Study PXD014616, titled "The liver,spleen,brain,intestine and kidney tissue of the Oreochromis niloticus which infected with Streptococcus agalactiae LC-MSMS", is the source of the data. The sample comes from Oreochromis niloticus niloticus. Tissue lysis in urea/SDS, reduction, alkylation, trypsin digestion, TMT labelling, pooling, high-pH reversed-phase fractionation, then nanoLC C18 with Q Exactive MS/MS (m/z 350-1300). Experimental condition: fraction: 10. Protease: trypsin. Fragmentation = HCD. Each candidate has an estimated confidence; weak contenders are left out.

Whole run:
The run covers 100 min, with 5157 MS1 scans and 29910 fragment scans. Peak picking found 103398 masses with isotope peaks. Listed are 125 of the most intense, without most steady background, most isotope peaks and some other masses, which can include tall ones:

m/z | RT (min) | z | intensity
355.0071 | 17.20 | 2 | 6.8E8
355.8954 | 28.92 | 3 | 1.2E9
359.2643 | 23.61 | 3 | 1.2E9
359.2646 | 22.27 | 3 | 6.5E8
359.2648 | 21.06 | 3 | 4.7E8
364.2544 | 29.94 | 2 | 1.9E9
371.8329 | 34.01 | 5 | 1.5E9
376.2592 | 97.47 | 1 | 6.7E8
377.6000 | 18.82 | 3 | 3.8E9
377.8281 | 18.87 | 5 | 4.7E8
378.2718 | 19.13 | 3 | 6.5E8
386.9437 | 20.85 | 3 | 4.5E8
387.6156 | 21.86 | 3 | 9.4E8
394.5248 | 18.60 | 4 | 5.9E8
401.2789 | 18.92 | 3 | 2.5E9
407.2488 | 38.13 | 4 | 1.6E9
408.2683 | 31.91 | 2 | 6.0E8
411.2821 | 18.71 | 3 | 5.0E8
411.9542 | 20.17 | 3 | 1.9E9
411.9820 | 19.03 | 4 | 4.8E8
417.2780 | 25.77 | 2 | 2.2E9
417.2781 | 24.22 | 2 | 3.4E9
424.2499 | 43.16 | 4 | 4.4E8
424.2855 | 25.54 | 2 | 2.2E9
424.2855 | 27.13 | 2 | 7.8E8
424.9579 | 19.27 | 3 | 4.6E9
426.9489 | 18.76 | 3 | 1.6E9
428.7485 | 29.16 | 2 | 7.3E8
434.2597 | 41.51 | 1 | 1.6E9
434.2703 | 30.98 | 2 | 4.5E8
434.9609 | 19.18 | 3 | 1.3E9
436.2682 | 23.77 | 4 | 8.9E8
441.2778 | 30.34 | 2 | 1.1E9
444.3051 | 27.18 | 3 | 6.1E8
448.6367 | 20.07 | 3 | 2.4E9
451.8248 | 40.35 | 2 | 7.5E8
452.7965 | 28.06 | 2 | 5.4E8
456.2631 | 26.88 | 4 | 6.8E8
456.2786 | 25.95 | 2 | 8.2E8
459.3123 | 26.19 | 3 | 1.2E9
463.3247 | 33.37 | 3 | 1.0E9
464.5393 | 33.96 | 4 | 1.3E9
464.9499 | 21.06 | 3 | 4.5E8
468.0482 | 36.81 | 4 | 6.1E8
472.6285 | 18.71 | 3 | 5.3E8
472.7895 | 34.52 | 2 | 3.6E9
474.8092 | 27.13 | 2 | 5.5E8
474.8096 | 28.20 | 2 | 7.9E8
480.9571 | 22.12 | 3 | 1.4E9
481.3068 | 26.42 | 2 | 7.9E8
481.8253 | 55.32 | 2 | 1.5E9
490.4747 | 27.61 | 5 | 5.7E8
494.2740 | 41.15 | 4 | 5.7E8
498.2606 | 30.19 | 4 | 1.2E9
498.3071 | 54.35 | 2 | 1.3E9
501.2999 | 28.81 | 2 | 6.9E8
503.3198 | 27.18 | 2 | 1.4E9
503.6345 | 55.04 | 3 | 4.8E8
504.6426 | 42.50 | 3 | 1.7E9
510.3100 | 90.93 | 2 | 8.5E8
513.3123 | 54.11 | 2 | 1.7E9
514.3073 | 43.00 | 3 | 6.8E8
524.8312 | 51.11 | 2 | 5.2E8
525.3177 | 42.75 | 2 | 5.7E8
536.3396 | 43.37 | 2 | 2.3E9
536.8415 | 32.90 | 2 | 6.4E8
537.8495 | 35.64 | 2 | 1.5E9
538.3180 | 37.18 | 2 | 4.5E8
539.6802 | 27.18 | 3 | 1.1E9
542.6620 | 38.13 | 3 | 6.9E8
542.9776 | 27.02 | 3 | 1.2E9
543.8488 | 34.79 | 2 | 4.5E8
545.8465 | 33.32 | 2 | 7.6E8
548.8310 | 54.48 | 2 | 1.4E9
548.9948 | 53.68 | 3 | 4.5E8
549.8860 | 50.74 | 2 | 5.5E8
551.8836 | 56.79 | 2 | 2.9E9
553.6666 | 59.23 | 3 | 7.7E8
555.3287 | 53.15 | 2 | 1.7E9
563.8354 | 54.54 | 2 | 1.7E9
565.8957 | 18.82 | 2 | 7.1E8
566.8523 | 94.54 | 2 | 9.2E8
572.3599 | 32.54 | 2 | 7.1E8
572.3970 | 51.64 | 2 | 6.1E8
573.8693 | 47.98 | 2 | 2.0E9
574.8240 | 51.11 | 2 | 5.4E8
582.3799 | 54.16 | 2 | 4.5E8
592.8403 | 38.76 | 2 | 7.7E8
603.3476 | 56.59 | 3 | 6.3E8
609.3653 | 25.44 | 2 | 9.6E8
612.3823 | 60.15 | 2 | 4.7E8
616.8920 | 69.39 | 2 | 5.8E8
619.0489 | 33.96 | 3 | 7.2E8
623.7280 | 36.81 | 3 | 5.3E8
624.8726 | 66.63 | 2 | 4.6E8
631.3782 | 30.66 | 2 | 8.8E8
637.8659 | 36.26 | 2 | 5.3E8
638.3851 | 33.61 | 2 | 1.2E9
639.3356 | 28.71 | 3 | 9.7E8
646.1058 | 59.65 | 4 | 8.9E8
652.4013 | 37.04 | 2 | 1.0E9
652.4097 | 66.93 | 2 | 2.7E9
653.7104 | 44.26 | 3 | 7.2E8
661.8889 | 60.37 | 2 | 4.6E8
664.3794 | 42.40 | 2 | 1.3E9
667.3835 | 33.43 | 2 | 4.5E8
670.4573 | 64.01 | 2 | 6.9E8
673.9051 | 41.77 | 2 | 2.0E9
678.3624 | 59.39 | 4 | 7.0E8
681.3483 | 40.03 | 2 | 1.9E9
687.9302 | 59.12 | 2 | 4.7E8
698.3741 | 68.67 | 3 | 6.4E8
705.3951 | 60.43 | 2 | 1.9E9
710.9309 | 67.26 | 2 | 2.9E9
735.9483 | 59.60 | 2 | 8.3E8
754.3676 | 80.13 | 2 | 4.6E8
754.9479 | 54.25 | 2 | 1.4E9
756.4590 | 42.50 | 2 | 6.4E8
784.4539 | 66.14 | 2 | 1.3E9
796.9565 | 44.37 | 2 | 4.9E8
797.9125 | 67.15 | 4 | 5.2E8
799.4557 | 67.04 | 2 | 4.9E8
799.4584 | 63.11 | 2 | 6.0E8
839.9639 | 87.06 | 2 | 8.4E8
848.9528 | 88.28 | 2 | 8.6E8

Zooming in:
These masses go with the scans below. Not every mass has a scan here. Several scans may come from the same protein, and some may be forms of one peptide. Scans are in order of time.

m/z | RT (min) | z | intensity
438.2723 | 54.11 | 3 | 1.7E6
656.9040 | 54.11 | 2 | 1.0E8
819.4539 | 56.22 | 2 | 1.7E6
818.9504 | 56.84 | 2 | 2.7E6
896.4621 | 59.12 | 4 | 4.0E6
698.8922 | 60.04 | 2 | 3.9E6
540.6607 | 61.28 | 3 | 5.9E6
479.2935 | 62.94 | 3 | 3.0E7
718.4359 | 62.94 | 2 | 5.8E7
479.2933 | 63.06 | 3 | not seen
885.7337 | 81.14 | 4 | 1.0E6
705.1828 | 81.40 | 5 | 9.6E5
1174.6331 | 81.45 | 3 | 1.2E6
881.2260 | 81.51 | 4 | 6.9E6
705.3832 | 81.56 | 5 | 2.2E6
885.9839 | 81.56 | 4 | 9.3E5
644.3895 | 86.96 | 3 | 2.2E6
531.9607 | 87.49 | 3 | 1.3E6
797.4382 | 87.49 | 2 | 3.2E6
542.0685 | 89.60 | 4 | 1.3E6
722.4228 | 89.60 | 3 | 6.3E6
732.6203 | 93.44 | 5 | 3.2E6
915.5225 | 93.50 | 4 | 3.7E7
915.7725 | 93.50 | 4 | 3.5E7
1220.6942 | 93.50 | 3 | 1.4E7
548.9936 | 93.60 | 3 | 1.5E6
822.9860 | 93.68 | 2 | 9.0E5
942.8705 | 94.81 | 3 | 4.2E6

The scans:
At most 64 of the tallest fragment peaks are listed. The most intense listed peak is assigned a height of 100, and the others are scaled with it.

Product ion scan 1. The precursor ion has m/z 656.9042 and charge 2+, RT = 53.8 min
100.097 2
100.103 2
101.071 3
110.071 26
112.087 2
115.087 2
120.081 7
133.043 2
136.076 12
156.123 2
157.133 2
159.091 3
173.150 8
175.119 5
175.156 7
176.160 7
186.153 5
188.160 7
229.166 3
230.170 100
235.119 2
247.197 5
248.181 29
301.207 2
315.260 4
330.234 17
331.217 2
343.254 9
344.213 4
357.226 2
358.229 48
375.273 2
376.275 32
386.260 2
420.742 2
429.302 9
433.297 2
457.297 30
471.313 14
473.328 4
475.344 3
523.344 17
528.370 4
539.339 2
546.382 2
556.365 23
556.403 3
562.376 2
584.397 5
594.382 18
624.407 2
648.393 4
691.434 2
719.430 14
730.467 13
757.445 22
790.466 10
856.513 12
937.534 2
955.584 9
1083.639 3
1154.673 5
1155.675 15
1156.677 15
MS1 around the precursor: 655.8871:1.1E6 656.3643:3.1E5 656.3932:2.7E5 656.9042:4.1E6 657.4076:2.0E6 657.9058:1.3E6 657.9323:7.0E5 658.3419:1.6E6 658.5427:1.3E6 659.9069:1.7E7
Best candidate: (+229.16)-QVVYAFK(+229.16) (99%)
Source protein: Adenylyl cyclase-associated protein (CAP1, I3K7S3)
Annotation: Q immonium at 101.071, F immonium at 120.081, Y immonium at 136.076, cleaved tag at 230.170, a1 at 330.234, b1 at 358.229, y1 at 376.275, a2 at 429.302, b2 at 457.297, y2 at 523.344, a3 at 528.370, b3-NH3 at 539.339, b3 at 556.365, y3 at 594.382, parent-NH3++ at 648.393, a4 at 691.434, b4 at 719.430, y4 at 757.445, b5 at 790.466, y5 at 856.513, b6 at 937.534, y6 at 955.584

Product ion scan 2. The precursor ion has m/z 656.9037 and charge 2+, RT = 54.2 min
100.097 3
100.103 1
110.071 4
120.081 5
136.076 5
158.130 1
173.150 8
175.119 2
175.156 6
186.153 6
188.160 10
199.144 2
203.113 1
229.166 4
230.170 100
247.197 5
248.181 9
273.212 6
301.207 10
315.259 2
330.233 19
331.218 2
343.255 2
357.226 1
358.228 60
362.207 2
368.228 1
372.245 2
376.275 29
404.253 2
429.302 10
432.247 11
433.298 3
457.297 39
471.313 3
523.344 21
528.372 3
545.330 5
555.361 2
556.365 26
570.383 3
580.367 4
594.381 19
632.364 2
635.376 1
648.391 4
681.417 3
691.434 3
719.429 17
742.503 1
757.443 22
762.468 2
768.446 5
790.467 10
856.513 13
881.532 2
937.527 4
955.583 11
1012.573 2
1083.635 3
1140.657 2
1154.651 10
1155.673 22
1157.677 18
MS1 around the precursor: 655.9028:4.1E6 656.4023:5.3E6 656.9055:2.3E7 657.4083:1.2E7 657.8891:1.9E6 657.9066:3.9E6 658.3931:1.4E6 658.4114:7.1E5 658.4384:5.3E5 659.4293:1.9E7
The same precursor as scan 1 and at about the same time. Recurring here: scan 1's b5, b6, y1, y2, y3, y4, y5 and y6.
Best candidate: (+229.16)-QVVYAFK(+229.16) (99%)
Source protein: Adenylyl cyclase-associated protein (CAP1, I3K7S3)
Annotation: F immonium at 120.081, Y immonium at 136.076, int. VV at 199.144, cleaved tag at 230.170, a1 at 330.233, b1 at 358.228, int. VVY at 362.207, y1 at 376.275, a2 at 429.302, b2 at 457.297, y2 at 523.344, a3 at 528.372, b3 at 556.365, y3 at 594.381, parent-NH3++ at 648.391, a4 at 691.434, b4 at 719.429, y4 at 757.443, a5 at 762.468, b5 at 790.467, y5 at 856.513, b6 at 937.527, y6 at 955.583

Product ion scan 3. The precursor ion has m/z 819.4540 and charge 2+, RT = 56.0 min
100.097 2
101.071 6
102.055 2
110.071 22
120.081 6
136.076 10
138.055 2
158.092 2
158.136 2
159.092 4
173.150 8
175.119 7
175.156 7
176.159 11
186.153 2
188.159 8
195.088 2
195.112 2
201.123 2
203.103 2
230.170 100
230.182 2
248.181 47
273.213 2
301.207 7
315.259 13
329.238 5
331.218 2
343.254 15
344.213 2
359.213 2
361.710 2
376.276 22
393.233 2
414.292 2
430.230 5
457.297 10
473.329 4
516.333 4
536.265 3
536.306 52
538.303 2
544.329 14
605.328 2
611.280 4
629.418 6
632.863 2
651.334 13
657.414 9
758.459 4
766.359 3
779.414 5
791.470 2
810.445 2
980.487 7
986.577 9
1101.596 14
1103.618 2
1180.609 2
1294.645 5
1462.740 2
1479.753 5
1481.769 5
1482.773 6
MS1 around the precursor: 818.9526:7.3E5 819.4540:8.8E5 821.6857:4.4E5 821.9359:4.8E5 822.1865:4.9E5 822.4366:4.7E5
Best candidate: (+229.16)-INSITLDN(+0.98)C(+57.02)K(+229.16) isolated at M+1 (90%)
Source protein: Adenylyl cyclase-associated protein (CAP1, I3K7S3)
Annotation: cleaved tag at 230.170, a1 at 315.259, b1 at 343.254, y1 at 376.276, b2 at 457.297, a3 at 516.333, y2 at 536.306, b3 at 544.329, a4 at 629.418, y3 at 651.334, b4 at 657.414, b5 at 758.459, y4 at 766.359, parent-NH3++ at 810.445, y6 at 980.487, b7 at 986.577, b8 at 1101.596, y8 at 1180.609, y9 at 1294.645

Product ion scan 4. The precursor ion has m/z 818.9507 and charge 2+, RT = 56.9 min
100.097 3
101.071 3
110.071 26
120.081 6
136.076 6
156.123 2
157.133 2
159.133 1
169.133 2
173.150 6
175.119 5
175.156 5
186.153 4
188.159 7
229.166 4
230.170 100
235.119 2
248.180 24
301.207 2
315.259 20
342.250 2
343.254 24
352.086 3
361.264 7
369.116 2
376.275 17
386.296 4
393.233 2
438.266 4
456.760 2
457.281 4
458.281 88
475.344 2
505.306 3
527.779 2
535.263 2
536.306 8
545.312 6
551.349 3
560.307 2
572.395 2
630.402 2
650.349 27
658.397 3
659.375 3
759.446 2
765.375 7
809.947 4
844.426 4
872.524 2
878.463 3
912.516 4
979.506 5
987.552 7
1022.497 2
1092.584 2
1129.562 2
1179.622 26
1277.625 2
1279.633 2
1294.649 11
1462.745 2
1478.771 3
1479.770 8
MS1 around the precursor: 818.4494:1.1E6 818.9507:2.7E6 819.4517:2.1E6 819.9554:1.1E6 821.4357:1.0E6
Best candidate: (+229.16)-IN(+0.98)SITLDNC(+57.02)K(+229.16) (99%)
Source protein: Adenylyl cyclase-associated protein (CAP1, I3K7S3)
Annotation: cleaved tag at 230.170, a1 at 315.259, b1 at 343.254, y1 at 376.275, b2 at 458.281, y2 at 536.306, b3 at 545.312, a4 at 630.402, y3 at 650.349, b4 at 658.397, b5 at 759.446, y4 at 765.375, parent-H2O++ at 809.947, b6 at 872.524, y5 at 878.463, y6 at 979.506, b7 at 987.552, y7 at 1092.584, y8 at 1179.622, y9-NH3 at 1277.625, y9 at 1294.649

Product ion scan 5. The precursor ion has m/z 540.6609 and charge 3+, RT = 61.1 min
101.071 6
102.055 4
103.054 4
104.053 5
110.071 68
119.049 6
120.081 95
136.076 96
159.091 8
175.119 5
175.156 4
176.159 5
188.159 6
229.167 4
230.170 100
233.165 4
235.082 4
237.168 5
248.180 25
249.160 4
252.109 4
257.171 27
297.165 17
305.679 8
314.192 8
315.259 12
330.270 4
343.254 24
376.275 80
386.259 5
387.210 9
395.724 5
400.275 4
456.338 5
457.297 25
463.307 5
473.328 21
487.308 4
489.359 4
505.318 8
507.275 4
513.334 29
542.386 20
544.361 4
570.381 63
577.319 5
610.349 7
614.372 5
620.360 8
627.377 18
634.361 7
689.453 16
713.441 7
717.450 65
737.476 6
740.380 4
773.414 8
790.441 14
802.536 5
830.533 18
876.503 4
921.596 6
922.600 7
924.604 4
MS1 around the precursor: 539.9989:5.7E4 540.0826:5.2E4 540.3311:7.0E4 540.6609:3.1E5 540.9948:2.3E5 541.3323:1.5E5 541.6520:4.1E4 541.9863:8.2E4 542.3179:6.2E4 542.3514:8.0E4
Best candidate: (+229.16)-IGGLFIYNHK(+229.16) (99%)
Source protein: Adaptor related protein complex 2 subunit mu 1a (AP2M1, I3JW28)
Annotation: H immonium at 110.071, F immonium at 120.081, Y immonium at 136.076, cleaved tag at 230.170, int. NH at 252.109, y2++ at 257.171, y3-NH3++ at 305.679, y3++ at 314.192, a1 at 315.259, b1 at 343.254, y1 at 376.275, y4-NH3++ at 387.210, y4++ at 395.724, b2 at 400.275, b3 at 457.297, y2 at 513.334, a4 at 542.386, b4 at 570.381, y3-NH3 at 610.349, y3 at 627.377, a5 at 689.453, b5 at 717.450, y4-NH3 at 773.414, y4 at 790.441, a6 at 802.536, b6 at 830.533

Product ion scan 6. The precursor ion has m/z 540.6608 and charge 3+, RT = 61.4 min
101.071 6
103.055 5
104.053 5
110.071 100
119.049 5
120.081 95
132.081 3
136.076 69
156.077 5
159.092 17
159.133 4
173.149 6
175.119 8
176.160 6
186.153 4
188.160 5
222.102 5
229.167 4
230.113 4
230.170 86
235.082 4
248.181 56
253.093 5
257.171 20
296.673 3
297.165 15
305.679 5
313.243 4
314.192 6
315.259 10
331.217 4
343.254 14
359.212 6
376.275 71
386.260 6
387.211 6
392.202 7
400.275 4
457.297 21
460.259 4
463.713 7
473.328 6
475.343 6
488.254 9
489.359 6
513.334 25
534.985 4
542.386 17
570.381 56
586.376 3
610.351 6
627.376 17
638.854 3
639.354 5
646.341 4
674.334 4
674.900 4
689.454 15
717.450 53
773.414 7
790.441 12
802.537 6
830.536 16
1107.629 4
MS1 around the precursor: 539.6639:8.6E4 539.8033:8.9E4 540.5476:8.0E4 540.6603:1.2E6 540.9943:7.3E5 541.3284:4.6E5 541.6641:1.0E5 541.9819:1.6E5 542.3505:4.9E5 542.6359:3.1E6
The same precursor as scan 5 and at about the same time. Recurring here: scan 5's b5, b6, y1, y2, y2++, y3, y3++ and y4.
Best candidate: (+229.16)-IGGLFIYNHK(+229.16) (99%)
Source protein: Adaptor related protein complex 2 subunit mu 1a (AP2M1, I3JW28)
Annotation: H immonium at 110.071, F immonium at 120.081, Y immonium at 136.076, cleaved tag at 230.170, y2++ at 257.171, y3-NH3++ at 305.679, y3++ at 314.192, a1 at 315.259, b1 at 343.254, y1 at 376.275, y4-NH3++ at 387.211, b2 at 400.275, b3 at 457.297, y2 at 513.334, parent-NH3+++ at 534.985, a4 at 542.386, b4 at 570.381, y3-NH3 at 610.351, y3 at 627.376, a5 at 689.454, b5 at 717.450, y4-NH3 at 773.414, y4 at 790.441, a6 at 802.537, b6 at 830.536, b8 at 1107.629

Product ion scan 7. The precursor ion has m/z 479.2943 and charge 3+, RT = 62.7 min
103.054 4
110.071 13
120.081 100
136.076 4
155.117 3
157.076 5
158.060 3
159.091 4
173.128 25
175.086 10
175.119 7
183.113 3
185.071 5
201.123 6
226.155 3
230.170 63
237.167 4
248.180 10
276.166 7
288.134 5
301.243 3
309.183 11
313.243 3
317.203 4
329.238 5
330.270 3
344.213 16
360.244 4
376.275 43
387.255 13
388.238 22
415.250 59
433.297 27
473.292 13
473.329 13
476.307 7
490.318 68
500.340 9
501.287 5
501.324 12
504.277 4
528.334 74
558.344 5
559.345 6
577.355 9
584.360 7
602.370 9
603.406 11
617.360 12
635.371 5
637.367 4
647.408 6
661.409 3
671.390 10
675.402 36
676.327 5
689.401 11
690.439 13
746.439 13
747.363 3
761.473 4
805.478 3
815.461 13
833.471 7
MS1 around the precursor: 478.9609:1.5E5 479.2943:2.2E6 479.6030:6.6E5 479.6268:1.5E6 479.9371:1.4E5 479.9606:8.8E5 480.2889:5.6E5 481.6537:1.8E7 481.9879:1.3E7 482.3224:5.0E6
Best candidate: (+229.16)-NALFASLNK(+229.16) (99%)
Source protein: Adenylyl cyclase-associated protein (CAP1, I3K7S3)
Annotation: F immonium at 120.081, int. SL-CO at 173.128, int. SL-H2O at 183.113, int. SL at 201.123, cleaved tag at 230.170, b1 at 344.213, y1 at 376.275, a2 at 387.255, b2 at 415.250, parent-H2O+++ at 473.292, y2 at 490.318, a3 at 500.340, b3 at 528.334, y3 at 603.406, a4 at 647.408, b4 at 675.402, y4 at 690.439, b5 at 746.439, y5 at 761.473, a6 at 805.478, b6-H2O at 815.461, b6 at 833.471

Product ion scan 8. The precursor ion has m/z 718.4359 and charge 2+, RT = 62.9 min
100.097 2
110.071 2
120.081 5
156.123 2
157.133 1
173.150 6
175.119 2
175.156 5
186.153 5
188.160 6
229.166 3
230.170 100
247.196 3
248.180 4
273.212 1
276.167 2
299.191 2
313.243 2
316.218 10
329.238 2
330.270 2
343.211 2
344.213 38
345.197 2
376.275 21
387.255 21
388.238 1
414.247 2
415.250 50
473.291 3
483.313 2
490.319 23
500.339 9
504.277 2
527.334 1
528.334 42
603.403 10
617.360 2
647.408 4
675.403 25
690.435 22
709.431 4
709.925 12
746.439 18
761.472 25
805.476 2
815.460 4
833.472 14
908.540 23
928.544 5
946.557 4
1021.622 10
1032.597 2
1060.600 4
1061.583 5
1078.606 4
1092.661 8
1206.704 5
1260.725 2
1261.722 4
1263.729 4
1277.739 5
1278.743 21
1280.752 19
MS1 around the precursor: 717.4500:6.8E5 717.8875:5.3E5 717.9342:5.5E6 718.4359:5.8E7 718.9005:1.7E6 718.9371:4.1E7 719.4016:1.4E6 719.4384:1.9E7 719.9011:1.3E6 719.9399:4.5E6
The same neutral mass as scan 7, at another charge and at about the same time. The peaks in common include that scan's b4, b5, b6, y1, y2, y3, y4 and y5.
Best candidate: (+229.16)-NALFASLNK(+229.16) (99%)
Source protein: Adenylyl cyclase-associated protein (CAP1, I3K7S3)
Annotation: F immonium at 120.081, cleaved tag at 230.170, a1 at 316.218, b1 at 344.213, y1 at 376.275, a2 at 387.255, b2 at 415.250, y2-NH3 at 473.291, y2 at 490.319, a3 at 500.339, b3 at 528.334, y3 at 603.403, a4 at 647.408, b4 at 675.403, y4 at 690.435, parent-H2O++ at 709.431, parent-NH3++ at 709.925, b5 at 746.439, y5 at 761.472, a6 at 805.476, b6-H2O at 815.460, b6 at 833.472, y6 at 908.540, b7-H2O at 928.544, b7 at 946.557, y7 at 1021.622, a8 at 1032.597, b8 at 1060.600, y8 at 1092.661

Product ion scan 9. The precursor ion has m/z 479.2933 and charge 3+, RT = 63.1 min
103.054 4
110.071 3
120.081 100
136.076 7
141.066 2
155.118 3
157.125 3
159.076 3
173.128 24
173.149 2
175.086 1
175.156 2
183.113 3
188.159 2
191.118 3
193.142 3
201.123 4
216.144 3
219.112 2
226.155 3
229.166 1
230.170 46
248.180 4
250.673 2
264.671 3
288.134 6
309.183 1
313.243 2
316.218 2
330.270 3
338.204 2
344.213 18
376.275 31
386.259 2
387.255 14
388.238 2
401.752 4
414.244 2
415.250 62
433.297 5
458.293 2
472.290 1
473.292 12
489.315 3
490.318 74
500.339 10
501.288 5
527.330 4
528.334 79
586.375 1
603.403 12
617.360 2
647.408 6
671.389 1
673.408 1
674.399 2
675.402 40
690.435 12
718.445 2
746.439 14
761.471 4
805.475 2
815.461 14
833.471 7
Same neutral mass as scan 8, at another charge and at about the same time. Recurring here: scan 8's b4, b5, b6, y1, y2, y3, y4 and y5.
Best candidate: (+229.16)-NALFASLNK(+229.16) (99%)
Source protein: Adenylyl cyclase-associated protein (CAP1, I3K7S3)
Annotation: F immonium at 120.081, int. AS-H2O at 141.066, int. AS at 159.076, int. SL-CO at 173.128, int. SL-H2O at 183.113, int. FA-CO at 191.118, int. SL at 201.123, int. FA at 219.112, cleaved tag at 230.170, a1 at 316.218, b1 at 344.213, y1 at 376.275, a2 at 387.255, b2 at 415.250, parent-H2O+++ at 473.292, y2 at 490.318, a3 at 500.339, b3 at 528.334, y3-NH3 at 586.375, y3 at 603.403, a4 at 647.408, y4-NH3 at 673.408, b4 at 675.402, y4 at 690.435, a5 at 718.445, b5 at 746.439, y5 at 761.471, a6 at 805.475, b6-H2O at 815.461, b6 at 833.471

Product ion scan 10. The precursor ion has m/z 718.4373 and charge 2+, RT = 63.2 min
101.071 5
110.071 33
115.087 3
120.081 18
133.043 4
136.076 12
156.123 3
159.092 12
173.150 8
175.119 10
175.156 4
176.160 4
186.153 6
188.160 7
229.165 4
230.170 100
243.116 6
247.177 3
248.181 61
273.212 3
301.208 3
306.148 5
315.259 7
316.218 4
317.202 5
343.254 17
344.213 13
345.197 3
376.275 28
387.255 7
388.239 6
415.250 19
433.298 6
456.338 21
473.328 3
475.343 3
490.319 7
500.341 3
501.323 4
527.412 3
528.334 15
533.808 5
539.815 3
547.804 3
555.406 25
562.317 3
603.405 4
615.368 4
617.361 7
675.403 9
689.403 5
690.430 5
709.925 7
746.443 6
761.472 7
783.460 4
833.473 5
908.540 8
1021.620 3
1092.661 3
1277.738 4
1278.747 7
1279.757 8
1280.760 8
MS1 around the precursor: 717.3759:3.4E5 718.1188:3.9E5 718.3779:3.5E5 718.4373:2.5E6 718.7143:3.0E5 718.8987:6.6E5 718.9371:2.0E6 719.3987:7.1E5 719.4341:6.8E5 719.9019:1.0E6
Same neutral mass as scan 7, at another charge. Recurring here: that scan's b4, b5, b6, y1, y2, y3, y4 and y5.
Best candidate: (+229.16)-NALFASLNK(+229.16) (99%)
Source protein: Adenylyl cyclase-associated protein (CAP1, I3K7S3)
Annotation: F immonium at 120.081, cleaved tag at 230.170, int. FAS at 306.148, a1 at 316.218, b1 at 344.213, y1 at 376.275, a2 at 387.255, b2 at 415.250, y2 at 490.319, a3 at 500.341, b3 at 528.334, y3 at 603.405, b4 at 675.403, y4 at 690.430, parent-NH3++ at 709.925, b5 at 746.443, y5 at 761.472, b6 at 833.473, y6 at 908.540, y7 at 1021.620, y8 at 1092.661

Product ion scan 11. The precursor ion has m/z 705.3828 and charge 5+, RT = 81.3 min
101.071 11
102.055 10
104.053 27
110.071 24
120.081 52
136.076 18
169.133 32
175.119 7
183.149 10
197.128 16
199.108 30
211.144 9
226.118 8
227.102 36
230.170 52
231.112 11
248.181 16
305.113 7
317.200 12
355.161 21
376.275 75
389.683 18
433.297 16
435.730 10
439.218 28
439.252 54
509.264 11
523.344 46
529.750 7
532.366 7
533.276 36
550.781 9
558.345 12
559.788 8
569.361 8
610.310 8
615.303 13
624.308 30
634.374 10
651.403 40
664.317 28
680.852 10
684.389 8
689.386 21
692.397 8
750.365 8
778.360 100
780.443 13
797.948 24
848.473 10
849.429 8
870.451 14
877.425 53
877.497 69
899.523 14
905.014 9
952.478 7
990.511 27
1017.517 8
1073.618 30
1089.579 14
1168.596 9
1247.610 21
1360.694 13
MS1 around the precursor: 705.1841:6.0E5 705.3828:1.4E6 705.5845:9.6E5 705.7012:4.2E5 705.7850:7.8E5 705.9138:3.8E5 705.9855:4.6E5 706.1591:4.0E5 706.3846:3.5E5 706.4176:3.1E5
Best candidate: (+229.16)-SSEMNVLVPNK(+229.16)DGEFTEIPVPEQFK(+229.16) isolated at M+1 (98%)
Source protein: Adenylyl cyclase-associated protein (CAP1, I3K7S3)
Annotation: Q immonium at 101.071, E immonium at 102.055, M immonium at 104.053, F immonium at 120.081, int. VP-CO at 169.133, int. IP-CO at 183.149, int. VP at 197.128, int. PE-CO at 199.108, int. IP at 211.144, int. PE at 227.102, cleaved tag at 230.170, b1 at 317.200, int. PEQ at 355.161, y1 at 376.275, y5++ at 439.252, y2 at 523.344, b3 at 533.276, int. PNK(+229.16) at 569.361, y3-NH3 at 634.374, y3 at 651.403, b4 at 664.317, int. PNK(+229.16)D at 684.389, a5 at 750.365, b5 at 778.360, y4 at 780.443, a6 at 849.429, int. PNK(+229.16)DGE at 870.451, b6 at 877.425, y5 at 877.497, b7 at 990.511, y7 at 1073.618, b8 at 1089.579, b17++ at 1168.596

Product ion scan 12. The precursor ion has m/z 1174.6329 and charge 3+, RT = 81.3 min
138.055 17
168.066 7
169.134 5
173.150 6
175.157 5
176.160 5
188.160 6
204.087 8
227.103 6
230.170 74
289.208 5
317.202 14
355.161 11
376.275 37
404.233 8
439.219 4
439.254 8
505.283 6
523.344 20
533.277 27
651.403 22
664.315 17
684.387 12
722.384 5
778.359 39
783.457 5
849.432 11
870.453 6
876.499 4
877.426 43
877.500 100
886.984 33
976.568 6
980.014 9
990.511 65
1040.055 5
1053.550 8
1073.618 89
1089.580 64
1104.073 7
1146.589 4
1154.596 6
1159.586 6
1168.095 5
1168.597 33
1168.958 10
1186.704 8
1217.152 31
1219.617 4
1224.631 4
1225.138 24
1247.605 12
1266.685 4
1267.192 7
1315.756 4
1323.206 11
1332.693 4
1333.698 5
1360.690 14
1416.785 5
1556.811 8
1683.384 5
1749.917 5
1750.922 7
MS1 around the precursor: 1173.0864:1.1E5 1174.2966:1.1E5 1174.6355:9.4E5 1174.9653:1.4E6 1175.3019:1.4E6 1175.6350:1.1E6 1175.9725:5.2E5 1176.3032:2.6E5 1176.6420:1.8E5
Best candidate: (+229.16)-SSEMNVLVPNK(+229.16)DGEFTEIPVPEQFK(+229.16) (99%)
Source protein: Adenylyl cyclase-associated protein (CAP1, I3K7S3)
Annotation: int. PE at 227.103, cleaved tag at 230.170, a1 at 289.208, b1 at 317.202, int. PEQ at 355.161, y1 at 376.275, b2 at 404.233, y5++ at 439.254, a3 at 505.283, y2 at 523.344, b3 at 533.277, y3 at 651.403, b4 at 664.315, int. PNK(+229.16)D at 684.387, b5 at 778.359, a6 at 849.432, int. PNK(+229.16)DGE at 870.453, b6 at 877.426, y5 at 877.500, b12++ at 886.984, y6 at 976.568, b14++ at 980.014, b7 at 990.511, b15++ at 1053.550, y7 at 1073.618, b8 at 1089.580, b16++ at 1104.073, b17-H2O++ at 1159.586, b17++ at 1168.597, parent-NH3+++ at 1168.958, y8 at 1186.704, y17++ at 1217.152, b18++ at 1225.138, y18++ at 1266.685, y18++ isotope at 1267.192, y9 at 1315.756, b20++ at 1323.206, y10 at 1416.785, y13 at 1749.917, y13 isotope at 1750.922

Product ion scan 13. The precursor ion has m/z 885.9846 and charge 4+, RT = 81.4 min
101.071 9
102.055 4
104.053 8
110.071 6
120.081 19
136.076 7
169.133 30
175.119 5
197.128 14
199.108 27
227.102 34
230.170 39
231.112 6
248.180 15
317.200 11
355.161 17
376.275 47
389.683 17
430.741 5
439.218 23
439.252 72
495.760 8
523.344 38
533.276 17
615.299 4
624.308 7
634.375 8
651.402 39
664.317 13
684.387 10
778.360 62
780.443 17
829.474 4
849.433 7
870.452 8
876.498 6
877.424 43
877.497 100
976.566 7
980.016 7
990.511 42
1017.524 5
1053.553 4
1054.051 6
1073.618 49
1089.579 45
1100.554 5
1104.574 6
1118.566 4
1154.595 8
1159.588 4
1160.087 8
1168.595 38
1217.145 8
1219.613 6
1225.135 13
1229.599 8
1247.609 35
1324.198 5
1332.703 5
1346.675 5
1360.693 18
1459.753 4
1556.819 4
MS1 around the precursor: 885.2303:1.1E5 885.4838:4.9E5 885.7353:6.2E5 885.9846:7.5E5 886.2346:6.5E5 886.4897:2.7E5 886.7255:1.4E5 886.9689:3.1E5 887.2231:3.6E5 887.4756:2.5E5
Best candidate: (+229.16)-SSEMNVLVPNK(+229.16)DGEFTEIP(+15.99)VPEQFK(+229.16) isolated at M+3 (75%) or (+229.16)-SSEMNVLVP(+15.99)NK(+229.16)DGEFTEIPVPEQFK(+229.16) isolated at M+3 (15%)
Source protein: Adenylyl cyclase-associated protein (CAP1, I3K7S3)
Annotation (top candidate): Q immonium at 101.071, E immonium at 102.055, M immonium at 104.053, F immonium at 120.081, int. VP-CO at 169.133, int. VP at 197.128, int. PE-CO at 199.108, int. PE at 227.102, cleaved tag at 230.170, b1 at 317.200, int. PEQ at 355.161, y1 at 376.275, y5-NH3++ at 430.741, int. P(+15.99)VPE at 439.218, y5++ at 439.252, y2 at 523.344, b3 at 533.276, y3-NH3 at 634.375, y3 at 651.402, b4 at 664.317, int. PNK(+229.16)D at 684.387, b5 at 778.360, y4 at 780.443, b11++ at 829.474, a6 at 849.433, int. PNK(+229.16)DGE at 870.452, b6 at 877.424, y5 at 877.497, y6 at 976.566, b14++ at 980.016, b7 at 990.511, b15++ at 1053.553, b15++ isotope at 1054.051, b8 at 1089.579, b17-H2O++ at 1159.588, b17-NH3++ at 1160.087, b17++ at 1168.595, b18++ at 1225.135

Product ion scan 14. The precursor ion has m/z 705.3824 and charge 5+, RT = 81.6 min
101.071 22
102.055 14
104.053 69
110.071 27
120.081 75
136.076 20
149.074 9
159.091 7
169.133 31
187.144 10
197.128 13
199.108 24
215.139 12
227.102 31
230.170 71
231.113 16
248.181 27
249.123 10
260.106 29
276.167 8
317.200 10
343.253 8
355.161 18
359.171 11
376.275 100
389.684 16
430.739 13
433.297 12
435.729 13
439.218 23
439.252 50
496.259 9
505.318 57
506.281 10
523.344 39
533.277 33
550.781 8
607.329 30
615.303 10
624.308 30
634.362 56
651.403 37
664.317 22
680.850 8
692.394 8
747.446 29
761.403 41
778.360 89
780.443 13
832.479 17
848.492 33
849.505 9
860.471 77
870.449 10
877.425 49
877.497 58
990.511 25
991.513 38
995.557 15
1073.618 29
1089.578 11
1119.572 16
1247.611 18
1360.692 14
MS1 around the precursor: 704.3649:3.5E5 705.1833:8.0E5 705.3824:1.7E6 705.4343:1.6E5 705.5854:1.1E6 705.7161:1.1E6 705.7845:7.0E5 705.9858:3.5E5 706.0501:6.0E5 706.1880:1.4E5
Best candidate: (+229.16)-SSEMNVLVPNK(+229.16)DGEFTEIPVPEQFK(+229.16) isolated at M+1 (95%)
Source protein: Adenylyl cyclase-associated protein (CAP1, I3K7S3)
Annotation: Q immonium at 101.071, E immonium at 102.055, M immonium at 104.053, F immonium at 120.081, int. VP-CO at 169.133, int. VP at 197.128, int. PE-CO at 199.108, int. PE at 227.102, cleaved tag at 230.170, int. FT-H2O at 231.113, int. FT at 249.123, b1 at 317.200, int. PEQ at 355.161, y1 at 376.275, y5-NH3++ at 430.739, y5++ at 439.252, y2 at 523.344, b3 at 533.277, y3 at 651.403, b4 at 664.317, b5 at 778.360, y4 at 780.443, y5-NH3 at 860.471, int. PNK(+229.16)DGE at 870.449, b6 at 877.425, y5 at 877.497, b7 at 990.511, b7 isotope at 991.513, y7 at 1073.618, b8 at 1089.578

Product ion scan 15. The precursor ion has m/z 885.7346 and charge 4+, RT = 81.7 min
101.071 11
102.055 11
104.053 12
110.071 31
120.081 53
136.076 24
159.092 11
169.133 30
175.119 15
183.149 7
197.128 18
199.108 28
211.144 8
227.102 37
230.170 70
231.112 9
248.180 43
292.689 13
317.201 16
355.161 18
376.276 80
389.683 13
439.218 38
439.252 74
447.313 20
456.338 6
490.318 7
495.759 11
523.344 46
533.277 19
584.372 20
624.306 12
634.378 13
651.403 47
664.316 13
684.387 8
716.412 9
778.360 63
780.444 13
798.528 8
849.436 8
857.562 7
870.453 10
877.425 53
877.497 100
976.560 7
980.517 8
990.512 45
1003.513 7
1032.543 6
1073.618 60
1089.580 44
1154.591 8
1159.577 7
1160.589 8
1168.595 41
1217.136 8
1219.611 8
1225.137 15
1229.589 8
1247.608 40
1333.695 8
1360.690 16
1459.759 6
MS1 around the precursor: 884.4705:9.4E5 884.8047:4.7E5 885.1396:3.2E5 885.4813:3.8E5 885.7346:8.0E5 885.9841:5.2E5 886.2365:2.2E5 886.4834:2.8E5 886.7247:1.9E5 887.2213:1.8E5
Best candidate: (+229.16)-SSEMNVLVP(+15.99)NK(+229.16)DGEFTEIPVPEQFK(+229.16) isolated at M+2 (80%) or (+229.16)-SSEMNVLVPNK(+229.16)DGEFTEIP(+15.99)VPEQFK(+229.16) isolated at M+2 (10%)
Source protein: Adenylyl cyclase-associated protein (CAP1, I3K7S3)
Annotation (top candidate): Q immonium at 101.071, E immonium at 102.055, M immonium at 104.053, F immonium at 120.081, int. PV-CO at 169.133, int. IP-CO at 183.149, int. PV at 197.128, int. PE-CO at 199.108, int. IP at 211.144, int. PE at 227.102, cleaved tag at 230.170, b1 at 317.201, int. PEQ at 355.161, y1 at 376.276, y5++ at 439.252, y2 at 523.344, b3 at 533.277, y3-NH3 at 634.378, y3 at 651.403, b4 at 664.316, b5 at 778.360, y4 at 780.444, a6 at 849.436, b6 at 877.425, y5 at 877.497, y6 at 976.560, b7 at 990.512, y7 at 1073.618, b8 at 1089.580

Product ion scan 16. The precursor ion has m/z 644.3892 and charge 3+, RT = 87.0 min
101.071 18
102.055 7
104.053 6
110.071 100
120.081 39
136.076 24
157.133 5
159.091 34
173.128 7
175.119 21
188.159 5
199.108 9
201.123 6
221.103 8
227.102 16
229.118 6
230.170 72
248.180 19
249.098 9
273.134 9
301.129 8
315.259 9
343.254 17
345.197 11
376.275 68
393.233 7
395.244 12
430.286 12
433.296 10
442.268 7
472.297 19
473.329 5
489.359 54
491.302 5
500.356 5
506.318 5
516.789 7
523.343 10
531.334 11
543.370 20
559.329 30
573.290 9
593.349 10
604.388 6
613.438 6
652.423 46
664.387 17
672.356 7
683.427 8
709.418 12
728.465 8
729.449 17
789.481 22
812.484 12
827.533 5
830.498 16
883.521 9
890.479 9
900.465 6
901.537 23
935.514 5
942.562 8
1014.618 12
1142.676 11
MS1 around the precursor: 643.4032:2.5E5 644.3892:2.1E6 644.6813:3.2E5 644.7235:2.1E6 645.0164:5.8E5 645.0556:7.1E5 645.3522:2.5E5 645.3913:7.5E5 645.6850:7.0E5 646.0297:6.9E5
Best candidate: (+229.16)-ISIWTALQHYIK(+229.16) (99%)
Source protein: Adenylyl cyclase-associated protein (CAP1, I3K7S3)
Annotation: Q immonium at 101.071, H immonium at 110.071, Y immonium at 136.076, W immonium at 159.091, int. SI-CO at 173.128, int. SI at 201.123, cleaved tag at 230.170, int. HY-CO at 273.134, int. HY at 301.129, a1 at 315.259, b1 at 343.254, y1 at 376.275, y4++ at 395.244, b2 at 430.286, y2 at 489.359, b3 at 543.370, y8-NH3++ at 593.349, y3 at 652.423, b4 at 729.449, y4 at 789.481, b5-H2O at 812.484, b5 at 830.498, b6-H2O at 883.521, b6 at 901.537, b7 at 1014.618, b8 at 1142.676

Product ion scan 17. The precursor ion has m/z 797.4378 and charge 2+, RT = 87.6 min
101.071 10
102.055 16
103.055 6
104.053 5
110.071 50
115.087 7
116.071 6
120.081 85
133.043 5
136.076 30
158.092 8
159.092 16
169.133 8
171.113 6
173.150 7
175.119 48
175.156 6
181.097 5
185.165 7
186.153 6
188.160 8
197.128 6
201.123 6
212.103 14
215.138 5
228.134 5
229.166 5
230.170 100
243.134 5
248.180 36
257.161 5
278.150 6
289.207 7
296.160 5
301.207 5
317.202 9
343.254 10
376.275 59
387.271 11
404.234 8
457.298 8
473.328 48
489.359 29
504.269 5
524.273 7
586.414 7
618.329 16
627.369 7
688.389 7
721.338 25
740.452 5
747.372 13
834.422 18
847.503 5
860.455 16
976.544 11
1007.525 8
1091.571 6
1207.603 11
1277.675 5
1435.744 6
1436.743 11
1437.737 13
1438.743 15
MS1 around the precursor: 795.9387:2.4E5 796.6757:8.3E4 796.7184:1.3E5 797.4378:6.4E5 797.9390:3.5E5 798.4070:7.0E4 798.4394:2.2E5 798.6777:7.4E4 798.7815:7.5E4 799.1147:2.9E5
Best candidate: (+229.16)-SSVDELFAEIVR (99%)
Source protein: small monomeric GTPase (RAP2B, I3KXU5)
Annotation: E immonium at 102.055, F immonium at 120.081, y1-NH3 at 158.092, y1 at 175.119, cleaved tag at 230.170, y2-NH3 at 257.161, a1 at 289.207, b1 at 317.202, y3 at 387.271, b2 at 404.234, b4 at 618.329, b5 at 747.372, y7 at 847.503, b6 at 860.455, y8 at 976.544, b7 at 1007.525, y9 at 1091.571, b9 at 1207.603, y11 at 1277.675

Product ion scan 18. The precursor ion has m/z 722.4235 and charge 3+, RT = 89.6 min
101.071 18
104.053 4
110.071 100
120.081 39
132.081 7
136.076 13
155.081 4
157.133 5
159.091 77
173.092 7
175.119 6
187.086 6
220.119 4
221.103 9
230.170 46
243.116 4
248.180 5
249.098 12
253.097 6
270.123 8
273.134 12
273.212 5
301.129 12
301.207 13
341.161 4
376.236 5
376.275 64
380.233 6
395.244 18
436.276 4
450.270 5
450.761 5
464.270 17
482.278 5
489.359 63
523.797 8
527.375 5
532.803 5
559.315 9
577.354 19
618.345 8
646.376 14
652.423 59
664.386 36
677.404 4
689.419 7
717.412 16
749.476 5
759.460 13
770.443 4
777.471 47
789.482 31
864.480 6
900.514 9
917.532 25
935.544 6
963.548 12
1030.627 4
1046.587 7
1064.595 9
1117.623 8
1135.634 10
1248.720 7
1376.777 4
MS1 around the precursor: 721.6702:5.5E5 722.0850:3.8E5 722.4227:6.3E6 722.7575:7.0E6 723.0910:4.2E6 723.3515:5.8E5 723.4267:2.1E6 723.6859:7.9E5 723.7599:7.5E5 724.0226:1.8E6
Relative to scan 16, this peptide measures about 234.10 Da heavier. Recurring here: that scan's y1, y2, y3, y4 and y4++. Shifted by that mass: scan 16's b1 to 577.354 (b3 here), b2 to 664.386 (b4 here), b3 to 777.471 (b5 here), b4 to 963.548 (b6 here), b5 to 1064.595 (b7 here).
Best candidate: (+229.16)-AYISIWTALQHYIK(+229.16) (99%)
Source protein: Adenylyl cyclase-associated protein (CAP1, I3K7S3)
Annotation: Q immonium at 101.071, H immonium at 110.071, Y immonium at 136.076, int. TA-H2O at 155.081, W immonium at 159.091, int. TA at 173.092, cleaved tag at 230.170, int. HY-CO at 273.134, a1 at 273.212, int. HY at 301.129, b1 at 301.207, y1 at 376.275, y4++ at 395.244, a2 at 436.276, y5-NH3++ at 450.761, b2 at 464.270, y2 at 489.359, b3 at 577.354, b4-H2O at 646.376, y3 at 652.423, b4 at 664.386, a5 at 749.476, b5-H2O at 759.460, b5 at 777.471, y4 at 789.482, y5-NH3 at 900.514, y5 at 917.532, b6 at 963.548, y6 at 1030.627, b7-H2O at 1046.587, b7 at 1064.595, b8-H2O at 1117.623, b8 at 1135.634, b9 at 1248.720, b10 at 1376.777

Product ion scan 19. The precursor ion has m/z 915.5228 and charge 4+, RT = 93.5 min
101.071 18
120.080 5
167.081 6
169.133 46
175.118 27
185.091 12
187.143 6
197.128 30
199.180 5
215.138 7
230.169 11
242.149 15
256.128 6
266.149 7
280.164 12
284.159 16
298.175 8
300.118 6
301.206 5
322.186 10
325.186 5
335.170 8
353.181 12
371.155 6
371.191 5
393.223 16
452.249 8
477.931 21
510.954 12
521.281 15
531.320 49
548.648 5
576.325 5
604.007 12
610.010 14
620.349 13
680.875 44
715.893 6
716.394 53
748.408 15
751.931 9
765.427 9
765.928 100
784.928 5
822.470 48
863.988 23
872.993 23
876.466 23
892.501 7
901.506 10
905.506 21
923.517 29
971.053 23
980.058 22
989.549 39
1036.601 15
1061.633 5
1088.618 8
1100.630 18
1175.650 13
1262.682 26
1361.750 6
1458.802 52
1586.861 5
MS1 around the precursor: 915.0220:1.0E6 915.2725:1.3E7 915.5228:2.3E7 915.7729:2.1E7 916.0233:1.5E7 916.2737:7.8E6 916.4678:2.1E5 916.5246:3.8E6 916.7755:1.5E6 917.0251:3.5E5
Best candidate: (+229.16)-ASTSQK(+229.16)PSDAVLTTLLQPVSSVIQQVQAFR isolated at M+1 (99%)
Source protein: Adenylyl cyclase-associated protein (CAP1, I3K7S3)
Annotation: Q immonium at 101.071, F immonium at 120.080, int. PS-H2O at 167.081, int. PV-CO at 169.133, y1 at 175.118, int. PS at 185.091, int. LT-CO at 187.143, int. PV at 197.128, int. LT at 215.138, cleaved tag at 230.169, int. LQ at 242.149, int. PVS-H2O at 266.149, int. PVS at 284.159, int. PSD at 300.118, b1 at 301.206, y2 at 322.186, int. QPV at 325.186, int. PSDA at 371.155, int. PVSS at 371.191, y3 at 393.223, y4 at 521.281, b6++ at 531.320, y5 at 620.349, b9++ at 680.875, b10++ at 716.394, y6 at 748.408, b11++ at 765.928, y14-H2O++ at 784.928, b12++ at 822.470, b13-H2O++ at 863.988, b13++ at 872.993, y7 at 876.466, b14++ at 923.517, b15-H2O++ at 971.053, b15++ at 980.058, y8 at 989.549, b16++ at 1036.601, b6 at 1061.633, y9 at 1088.618, b17++ at 1100.630, y10 at 1175.650, y11 at 1262.682, y12 at 1361.750, y13 at 1458.802, y14 at 1586.861

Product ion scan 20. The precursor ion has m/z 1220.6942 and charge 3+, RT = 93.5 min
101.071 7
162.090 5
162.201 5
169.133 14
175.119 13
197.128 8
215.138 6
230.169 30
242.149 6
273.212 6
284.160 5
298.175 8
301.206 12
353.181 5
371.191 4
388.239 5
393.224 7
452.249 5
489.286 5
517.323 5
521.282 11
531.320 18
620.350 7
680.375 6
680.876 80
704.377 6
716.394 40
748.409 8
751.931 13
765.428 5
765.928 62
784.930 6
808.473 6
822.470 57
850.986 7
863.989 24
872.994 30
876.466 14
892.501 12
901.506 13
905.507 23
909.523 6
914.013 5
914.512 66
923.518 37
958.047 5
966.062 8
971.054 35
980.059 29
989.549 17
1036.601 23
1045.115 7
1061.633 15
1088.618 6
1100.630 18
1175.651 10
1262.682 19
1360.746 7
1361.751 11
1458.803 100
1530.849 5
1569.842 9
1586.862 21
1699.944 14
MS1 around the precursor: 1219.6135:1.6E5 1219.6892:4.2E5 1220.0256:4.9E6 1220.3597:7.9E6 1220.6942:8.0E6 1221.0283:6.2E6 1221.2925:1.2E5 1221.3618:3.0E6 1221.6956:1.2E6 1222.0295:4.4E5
Best candidate: (+229.16)-ASTSQK(+229.16)PSDAVLTTLLQPVSSVIQQVQAFR isolated at M+2 (99%)
Source protein: Adenylyl cyclase-associated protein (CAP1, I3K7S3)
Annotation: Q immonium at 101.071, int. PV-CO at 169.133, y1 at 175.119, int. PV at 197.128, int. LT at 215.138, cleaved tag at 230.169, int. LQ at 242.149, a1 at 273.212, int. PVS at 284.160, b1 at 301.206, int. PVSS at 371.191, b2 at 388.239, y3 at 393.224, b3 at 489.286, y4 at 521.282, b6++ at 531.320, y5 at 620.350, b9++ at 680.876, b5 at 704.377, b10++ at 716.394, y6 at 748.409, b11++ at 765.928, y14-H2O++ at 784.930, b12++ at 822.470, b13-H2O++ at 863.989, b13++ at 872.994, y7 at 876.466, b14-H2O++ at 914.512, b14++ at 923.518, b15-H2O++ at 971.054, b15++ at 980.059, y8 at 989.549, b16++ at 1036.601, b6 at 1061.633, y9 at 1088.618, b17++ at 1100.630, y10 at 1175.651, y11 at 1262.682, b9 at 1360.746, y12 at 1361.751, y13 at 1458.803, b11 at 1530.849, y14-NH3 at 1569.842, y14 at 1586.862, y15 at 1699.944

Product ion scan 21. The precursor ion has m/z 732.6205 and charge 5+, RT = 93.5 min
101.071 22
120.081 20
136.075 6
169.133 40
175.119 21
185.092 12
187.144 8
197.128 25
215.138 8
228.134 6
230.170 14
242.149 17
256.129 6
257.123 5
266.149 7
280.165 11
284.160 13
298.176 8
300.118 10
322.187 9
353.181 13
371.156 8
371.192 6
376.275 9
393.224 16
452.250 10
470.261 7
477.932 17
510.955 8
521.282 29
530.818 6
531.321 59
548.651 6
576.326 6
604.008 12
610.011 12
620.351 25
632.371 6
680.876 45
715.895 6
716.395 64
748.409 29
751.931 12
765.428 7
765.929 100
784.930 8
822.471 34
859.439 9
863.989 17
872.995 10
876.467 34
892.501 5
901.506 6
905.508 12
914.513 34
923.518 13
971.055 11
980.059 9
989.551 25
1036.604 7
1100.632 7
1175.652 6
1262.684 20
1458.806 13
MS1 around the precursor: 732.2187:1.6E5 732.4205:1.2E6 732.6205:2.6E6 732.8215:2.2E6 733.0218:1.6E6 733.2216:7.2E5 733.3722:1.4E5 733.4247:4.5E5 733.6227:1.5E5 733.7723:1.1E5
Best candidate: (+229.16)-ASTSQK(+229.16)PSDAVLTTLLQPVSSVIQQVQAFR isolated at M+1 (99%)
Source protein: Adenylyl cyclase-associated protein (CAP1, I3K7S3)
Annotation: Q immonium at 101.071, F immonium at 120.081, int. PV-CO at 169.133, y1 at 175.119, int. PS at 185.092, int. LT-CO at 187.144, int. PV at 197.128, int. LT at 215.138, int. QV at 228.134, cleaved tag at 230.170, int. LQ at 242.149, int. QQ at 257.123, int. PVS-H2O at 266.149, int. PVS at 284.160, int. PSD at 300.118, y2 at 322.187, int. PSDA at 371.156, int. PVSS at 371.192, y3 at 393.224, int. PVSSV at 470.261, y4 at 521.282, b6++ at 531.321, y5 at 620.351, b9++ at 680.876, b10++ at 716.395, y6 at 748.409, b11++ at 765.929, y14-H2O++ at 784.930, b12++ at 822.471, y7-NH3 at 859.439, b13-H2O++ at 863.989, b13++ at 872.995, y7 at 876.467, b14-H2O++ at 914.513, b14++ at 923.518, b15-H2O++ at 971.055, b15++ at 980.059, y8 at 989.551, b16++ at 1036.604, b17++ at 1100.632, y10 at 1175.652, y11 at 1262.684, y13 at 1458.806

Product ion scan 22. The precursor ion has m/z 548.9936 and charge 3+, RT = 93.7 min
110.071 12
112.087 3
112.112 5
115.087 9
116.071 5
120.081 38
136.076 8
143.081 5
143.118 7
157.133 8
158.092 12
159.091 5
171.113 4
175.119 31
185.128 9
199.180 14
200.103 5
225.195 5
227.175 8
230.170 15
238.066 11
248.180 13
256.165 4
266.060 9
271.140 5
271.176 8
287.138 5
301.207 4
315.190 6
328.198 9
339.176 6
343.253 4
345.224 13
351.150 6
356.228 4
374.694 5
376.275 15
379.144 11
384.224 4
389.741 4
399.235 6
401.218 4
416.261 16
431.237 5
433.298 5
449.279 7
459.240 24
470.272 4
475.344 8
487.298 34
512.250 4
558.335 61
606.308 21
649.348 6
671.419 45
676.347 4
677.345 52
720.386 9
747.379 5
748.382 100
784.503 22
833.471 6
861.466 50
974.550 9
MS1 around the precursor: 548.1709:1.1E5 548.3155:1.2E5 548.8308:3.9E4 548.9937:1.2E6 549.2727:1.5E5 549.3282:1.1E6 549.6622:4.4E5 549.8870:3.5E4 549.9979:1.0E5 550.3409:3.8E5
Best candidate: (+229.16)-NDFAAIILAAAGLR (99%)
Source protein: Porphobilinogen deaminase (HMBS, A0A669F2Z4)
Annotation: R-NH3 immonium at 112.087, int. AA-CO at 115.087, F immonium at 120.081, int. AA at 143.081, int. GL-CO at 143.118, int. AI-CO at 157.133, y1-NH3 at 158.092, int. GL at 171.113, y1 at 175.119, int. AI at 185.128, int. II-CO at 199.180, int. AAG at 200.103, int. II at 227.175, cleaved tag at 230.170, int. AAI at 256.165, int. AAAG at 271.140, y2-NH3 at 271.176, y3-NH3 at 328.198, y3 at 345.224, y4-NH3 at 399.235, y4 at 416.261, b2 at 459.240, y5-NH3 at 470.272, y5 at 487.298, y6 at 558.335, b3 at 606.308, a4 at 649.348, y7 at 671.419, b4 at 677.345, a5 at 720.386, b5 at 748.382, y8 at 784.503, a6 at 833.471, b6 at 861.466, b7 at 974.550

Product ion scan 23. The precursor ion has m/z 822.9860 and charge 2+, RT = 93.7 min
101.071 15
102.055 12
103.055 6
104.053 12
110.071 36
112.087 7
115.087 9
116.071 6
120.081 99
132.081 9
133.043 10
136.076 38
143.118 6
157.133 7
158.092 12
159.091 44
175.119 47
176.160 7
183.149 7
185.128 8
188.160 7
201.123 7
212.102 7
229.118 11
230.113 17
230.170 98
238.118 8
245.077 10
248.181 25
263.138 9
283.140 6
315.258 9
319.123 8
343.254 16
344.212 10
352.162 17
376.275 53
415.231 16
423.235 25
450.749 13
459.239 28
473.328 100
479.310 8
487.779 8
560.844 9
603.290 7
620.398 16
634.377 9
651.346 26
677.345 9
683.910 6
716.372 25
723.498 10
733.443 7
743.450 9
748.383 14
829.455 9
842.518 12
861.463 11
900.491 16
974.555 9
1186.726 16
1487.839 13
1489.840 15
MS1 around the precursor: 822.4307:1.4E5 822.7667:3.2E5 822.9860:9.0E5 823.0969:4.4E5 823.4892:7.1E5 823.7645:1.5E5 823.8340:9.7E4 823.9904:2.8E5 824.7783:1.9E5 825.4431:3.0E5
Same neutral mass as scan 22, at another charge and at about the same time. Recurring here: scan 22's b2, b4, b5, b6, b7 and y1.
Best candidate: (+229.16)-NDFAAIILAAAGLR (99%)
Source protein: Porphobilinogen deaminase (HMBS, A0A669F2Z4)
Annotation: R-NH3 immonium at 112.087, F immonium at 120.081, y1-NH3 at 158.092, y1 at 175.119, cleaved tag at 230.170, b1 at 344.212, b2 at 459.239, b4 at 677.345, b5 at 748.383, b6 at 861.463, b7 at 974.555, y12 at 1186.726

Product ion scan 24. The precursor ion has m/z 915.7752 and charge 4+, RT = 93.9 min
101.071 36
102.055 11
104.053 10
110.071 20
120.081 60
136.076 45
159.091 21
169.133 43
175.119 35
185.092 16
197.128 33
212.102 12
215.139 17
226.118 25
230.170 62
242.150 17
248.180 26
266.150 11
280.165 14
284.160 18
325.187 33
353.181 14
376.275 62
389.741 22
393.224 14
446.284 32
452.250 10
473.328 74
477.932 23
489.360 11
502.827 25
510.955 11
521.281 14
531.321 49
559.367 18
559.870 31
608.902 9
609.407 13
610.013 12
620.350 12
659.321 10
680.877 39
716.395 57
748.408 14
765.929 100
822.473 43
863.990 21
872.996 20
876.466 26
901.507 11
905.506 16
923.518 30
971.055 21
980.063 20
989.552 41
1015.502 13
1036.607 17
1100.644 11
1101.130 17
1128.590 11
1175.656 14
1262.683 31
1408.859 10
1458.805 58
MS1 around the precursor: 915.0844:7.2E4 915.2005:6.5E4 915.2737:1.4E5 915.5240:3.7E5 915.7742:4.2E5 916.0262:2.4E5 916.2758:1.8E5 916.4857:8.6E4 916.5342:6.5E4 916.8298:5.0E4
Best candidate: (+229.16)-ASTSQK(+229.16)PSDAVLTTLLQPVSSVIQQVQAFR isolated at M+2 (95%)
Source protein: Adenylyl cyclase-associated protein (CAP1, I3K7S3)
Annotation: Q immonium at 101.071, F immonium at 120.081, int. PV-CO at 169.133, y1 at 175.119, int. PS at 185.092, int. PV at 197.128, int. LT at 215.139, int. QP at 226.118, cleaved tag at 230.170, int. LQ at 242.150, int. PVS-H2O at 266.150, int. PVS at 284.160, int. QPV at 325.187, y3 at 393.224, y4 at 521.281, b6++ at 531.321, y5 at 620.350, b9++ at 680.877, b10++ at 716.395, y6 at 748.408, b11++ at 765.929, b12++ at 822.473, b13-H2O++ at 863.990, b13++ at 872.996, y7 at 876.466, b14++ at 923.518, b15-H2O++ at 971.055, b15++ at 980.063, y8 at 989.552, b16++ at 1036.607, y10 at 1175.656, y11 at 1262.683, y13 at 1458.805

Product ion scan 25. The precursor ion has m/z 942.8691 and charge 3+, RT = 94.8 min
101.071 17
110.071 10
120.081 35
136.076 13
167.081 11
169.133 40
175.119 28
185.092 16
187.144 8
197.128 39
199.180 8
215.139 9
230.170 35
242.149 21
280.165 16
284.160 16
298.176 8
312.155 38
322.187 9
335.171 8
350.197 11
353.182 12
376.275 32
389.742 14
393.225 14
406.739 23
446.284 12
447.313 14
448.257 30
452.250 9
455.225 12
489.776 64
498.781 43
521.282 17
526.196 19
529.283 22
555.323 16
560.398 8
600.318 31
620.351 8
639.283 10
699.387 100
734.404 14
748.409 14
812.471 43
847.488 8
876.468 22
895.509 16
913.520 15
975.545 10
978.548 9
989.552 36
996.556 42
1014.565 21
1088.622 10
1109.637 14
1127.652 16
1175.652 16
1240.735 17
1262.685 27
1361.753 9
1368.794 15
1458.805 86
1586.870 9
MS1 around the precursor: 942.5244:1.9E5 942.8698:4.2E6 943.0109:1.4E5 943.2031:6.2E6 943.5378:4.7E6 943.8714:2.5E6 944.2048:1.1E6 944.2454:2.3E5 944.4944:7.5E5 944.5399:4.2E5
Best candidate: (+229.16)-PSDAVLTTLLQPVSSVIQQVQAFR (99%)
Source protein: Adenylyl cyclase-associated protein (CAP1, I3K7S3)
Annotation: Q immonium at 101.071, F immonium at 120.081, int. PV-CO at 169.133, y1 at 175.119, int. LT-CO at 187.144, int. PV at 197.128, int. LT at 215.139, cleaved tag at 230.170, int. LQ at 242.149, int. PVS at 284.160, y2 at 322.187, y3 at 393.225, y4 at 521.282, b3 at 529.283, b4 at 600.318, y5 at 620.351, b5 at 699.387, y6 at 748.409, b6 at 812.471, y7 at 876.468, b7-H2O at 895.509, b7 at 913.520, y8 at 989.552, b8-H2O at 996.556, b8 at 1014.565, y9 at 1088.622, b9-H2O at 1109.637, b9 at 1127.652, y10 at 1175.652, b10 at 1240.735, y11 at 1262.685, y12 at 1361.753, b11 at 1368.794, y13 at 1458.805, y14 at 1586.870

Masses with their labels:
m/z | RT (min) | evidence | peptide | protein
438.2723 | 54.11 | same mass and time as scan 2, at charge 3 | (+229.16)-QVVYAFK(+229.16) | CAP1
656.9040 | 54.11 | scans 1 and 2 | (+229.16)-QVVYAFK(+229.16) | CAP1
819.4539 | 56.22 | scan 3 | (+229.16)-INSITLDN(+0.98)C(+57.02)K(+229.16) isolated at M+1 | CAP1
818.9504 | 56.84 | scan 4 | (+229.16)-IN(+0.98)SITLDNC(+57.02)K(+229.16) | CAP1
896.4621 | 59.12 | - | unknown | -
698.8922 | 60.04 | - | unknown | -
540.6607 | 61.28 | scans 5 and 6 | (+229.16)-IGGLFIYNHK(+229.16) | AP2M1
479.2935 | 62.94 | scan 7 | (+229.16)-NALFASLNK(+229.16) | CAP1
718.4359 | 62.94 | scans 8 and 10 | (+229.16)-NALFASLNK(+229.16) | CAP1
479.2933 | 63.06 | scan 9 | (+229.16)-NALFASLNK(+229.16) | CAP1
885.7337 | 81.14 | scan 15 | (+229.16)-SSEMNVLVP(+15.99)NK(+229.16)DGEFTEIPVPEQFK(+229.16) isolated at M+2 (site uncertain) | CAP1
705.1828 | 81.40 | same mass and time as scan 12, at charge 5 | (+229.16)-SSEMNVLVPNK(+229.16)DGEFTEIPVPEQFK(+229.16) | CAP1
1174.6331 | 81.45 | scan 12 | (+229.16)-SSEMNVLVPNK(+229.16)DGEFTEIPVPEQFK(+229.16) | CAP1
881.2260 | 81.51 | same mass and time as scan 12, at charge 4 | (+229.16)-SSEMNVLVPNK(+229.16)DGEFTEIPVPEQFK(+229.16) | CAP1
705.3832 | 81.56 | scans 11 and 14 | (+229.16)-SSEMNVLVPNK(+229.16)DGEFTEIPVPEQFK(+229.16) isolated at M+1 | CAP1
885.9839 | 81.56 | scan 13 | (+229.16)-SSEMNVLVPNK(+229.16)DGEFTEIP(+15.99)VPEQFK(+229.16) isolated at M+3 (site uncertain) | CAP1
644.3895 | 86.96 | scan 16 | (+229.16)-ISIWTALQHYIK(+229.16) | CAP1
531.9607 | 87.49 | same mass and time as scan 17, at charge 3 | (+229.16)-SSVDELFAEIVR | RAP2B
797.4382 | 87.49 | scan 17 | (+229.16)-SSVDELFAEIVR | RAP2B
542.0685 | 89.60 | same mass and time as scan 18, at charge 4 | (+229.16)-AYISIWTALQHYIK(+229.16) | CAP1
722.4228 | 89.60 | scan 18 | (+229.16)-AYISIWTALQHYIK(+229.16) | CAP1
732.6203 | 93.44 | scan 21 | (+229.16)-ASTSQK(+229.16)PSDAVLTTLLQPVSSVIQQVQAFR isolated at M+1 | CAP1
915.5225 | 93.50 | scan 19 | (+229.16)-ASTSQK(+229.16)PSDAVLTTLLQPVSSVIQQVQAFR isolated at M+1 | CAP1
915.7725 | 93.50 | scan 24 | (+229.16)-ASTSQK(+229.16)PSDAVLTTLLQPVSSVIQQVQAFR isolated at M+2 | CAP1
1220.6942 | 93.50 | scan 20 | (+229.16)-ASTSQK(+229.16)PSDAVLTTLLQPVSSVIQQVQAFR isolated at M+2 | CAP1
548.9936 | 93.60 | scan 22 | (+229.16)-NDFAAIILAAAGLR | HMBS
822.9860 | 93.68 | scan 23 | (+229.16)-NDFAAIILAAAGLR | HMBS
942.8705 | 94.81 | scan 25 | (+229.16)-PSDAVLTTLLQPVSSVIQQVQAFR | CAP1

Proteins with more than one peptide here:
- Scans 1, 2, 3, 4, 7, 8, 9, 10, 11, 12, 13, 14, 15, 16, 18, 19, 20, 21, 24 and 25: 8 peptides of Adenylyl cyclase-associated protein (CAP1, I3K7S3). These scans cover residues 86-115, 181-194, 253-261, 346-352, 364-373 and 431-455 of its 493 residues.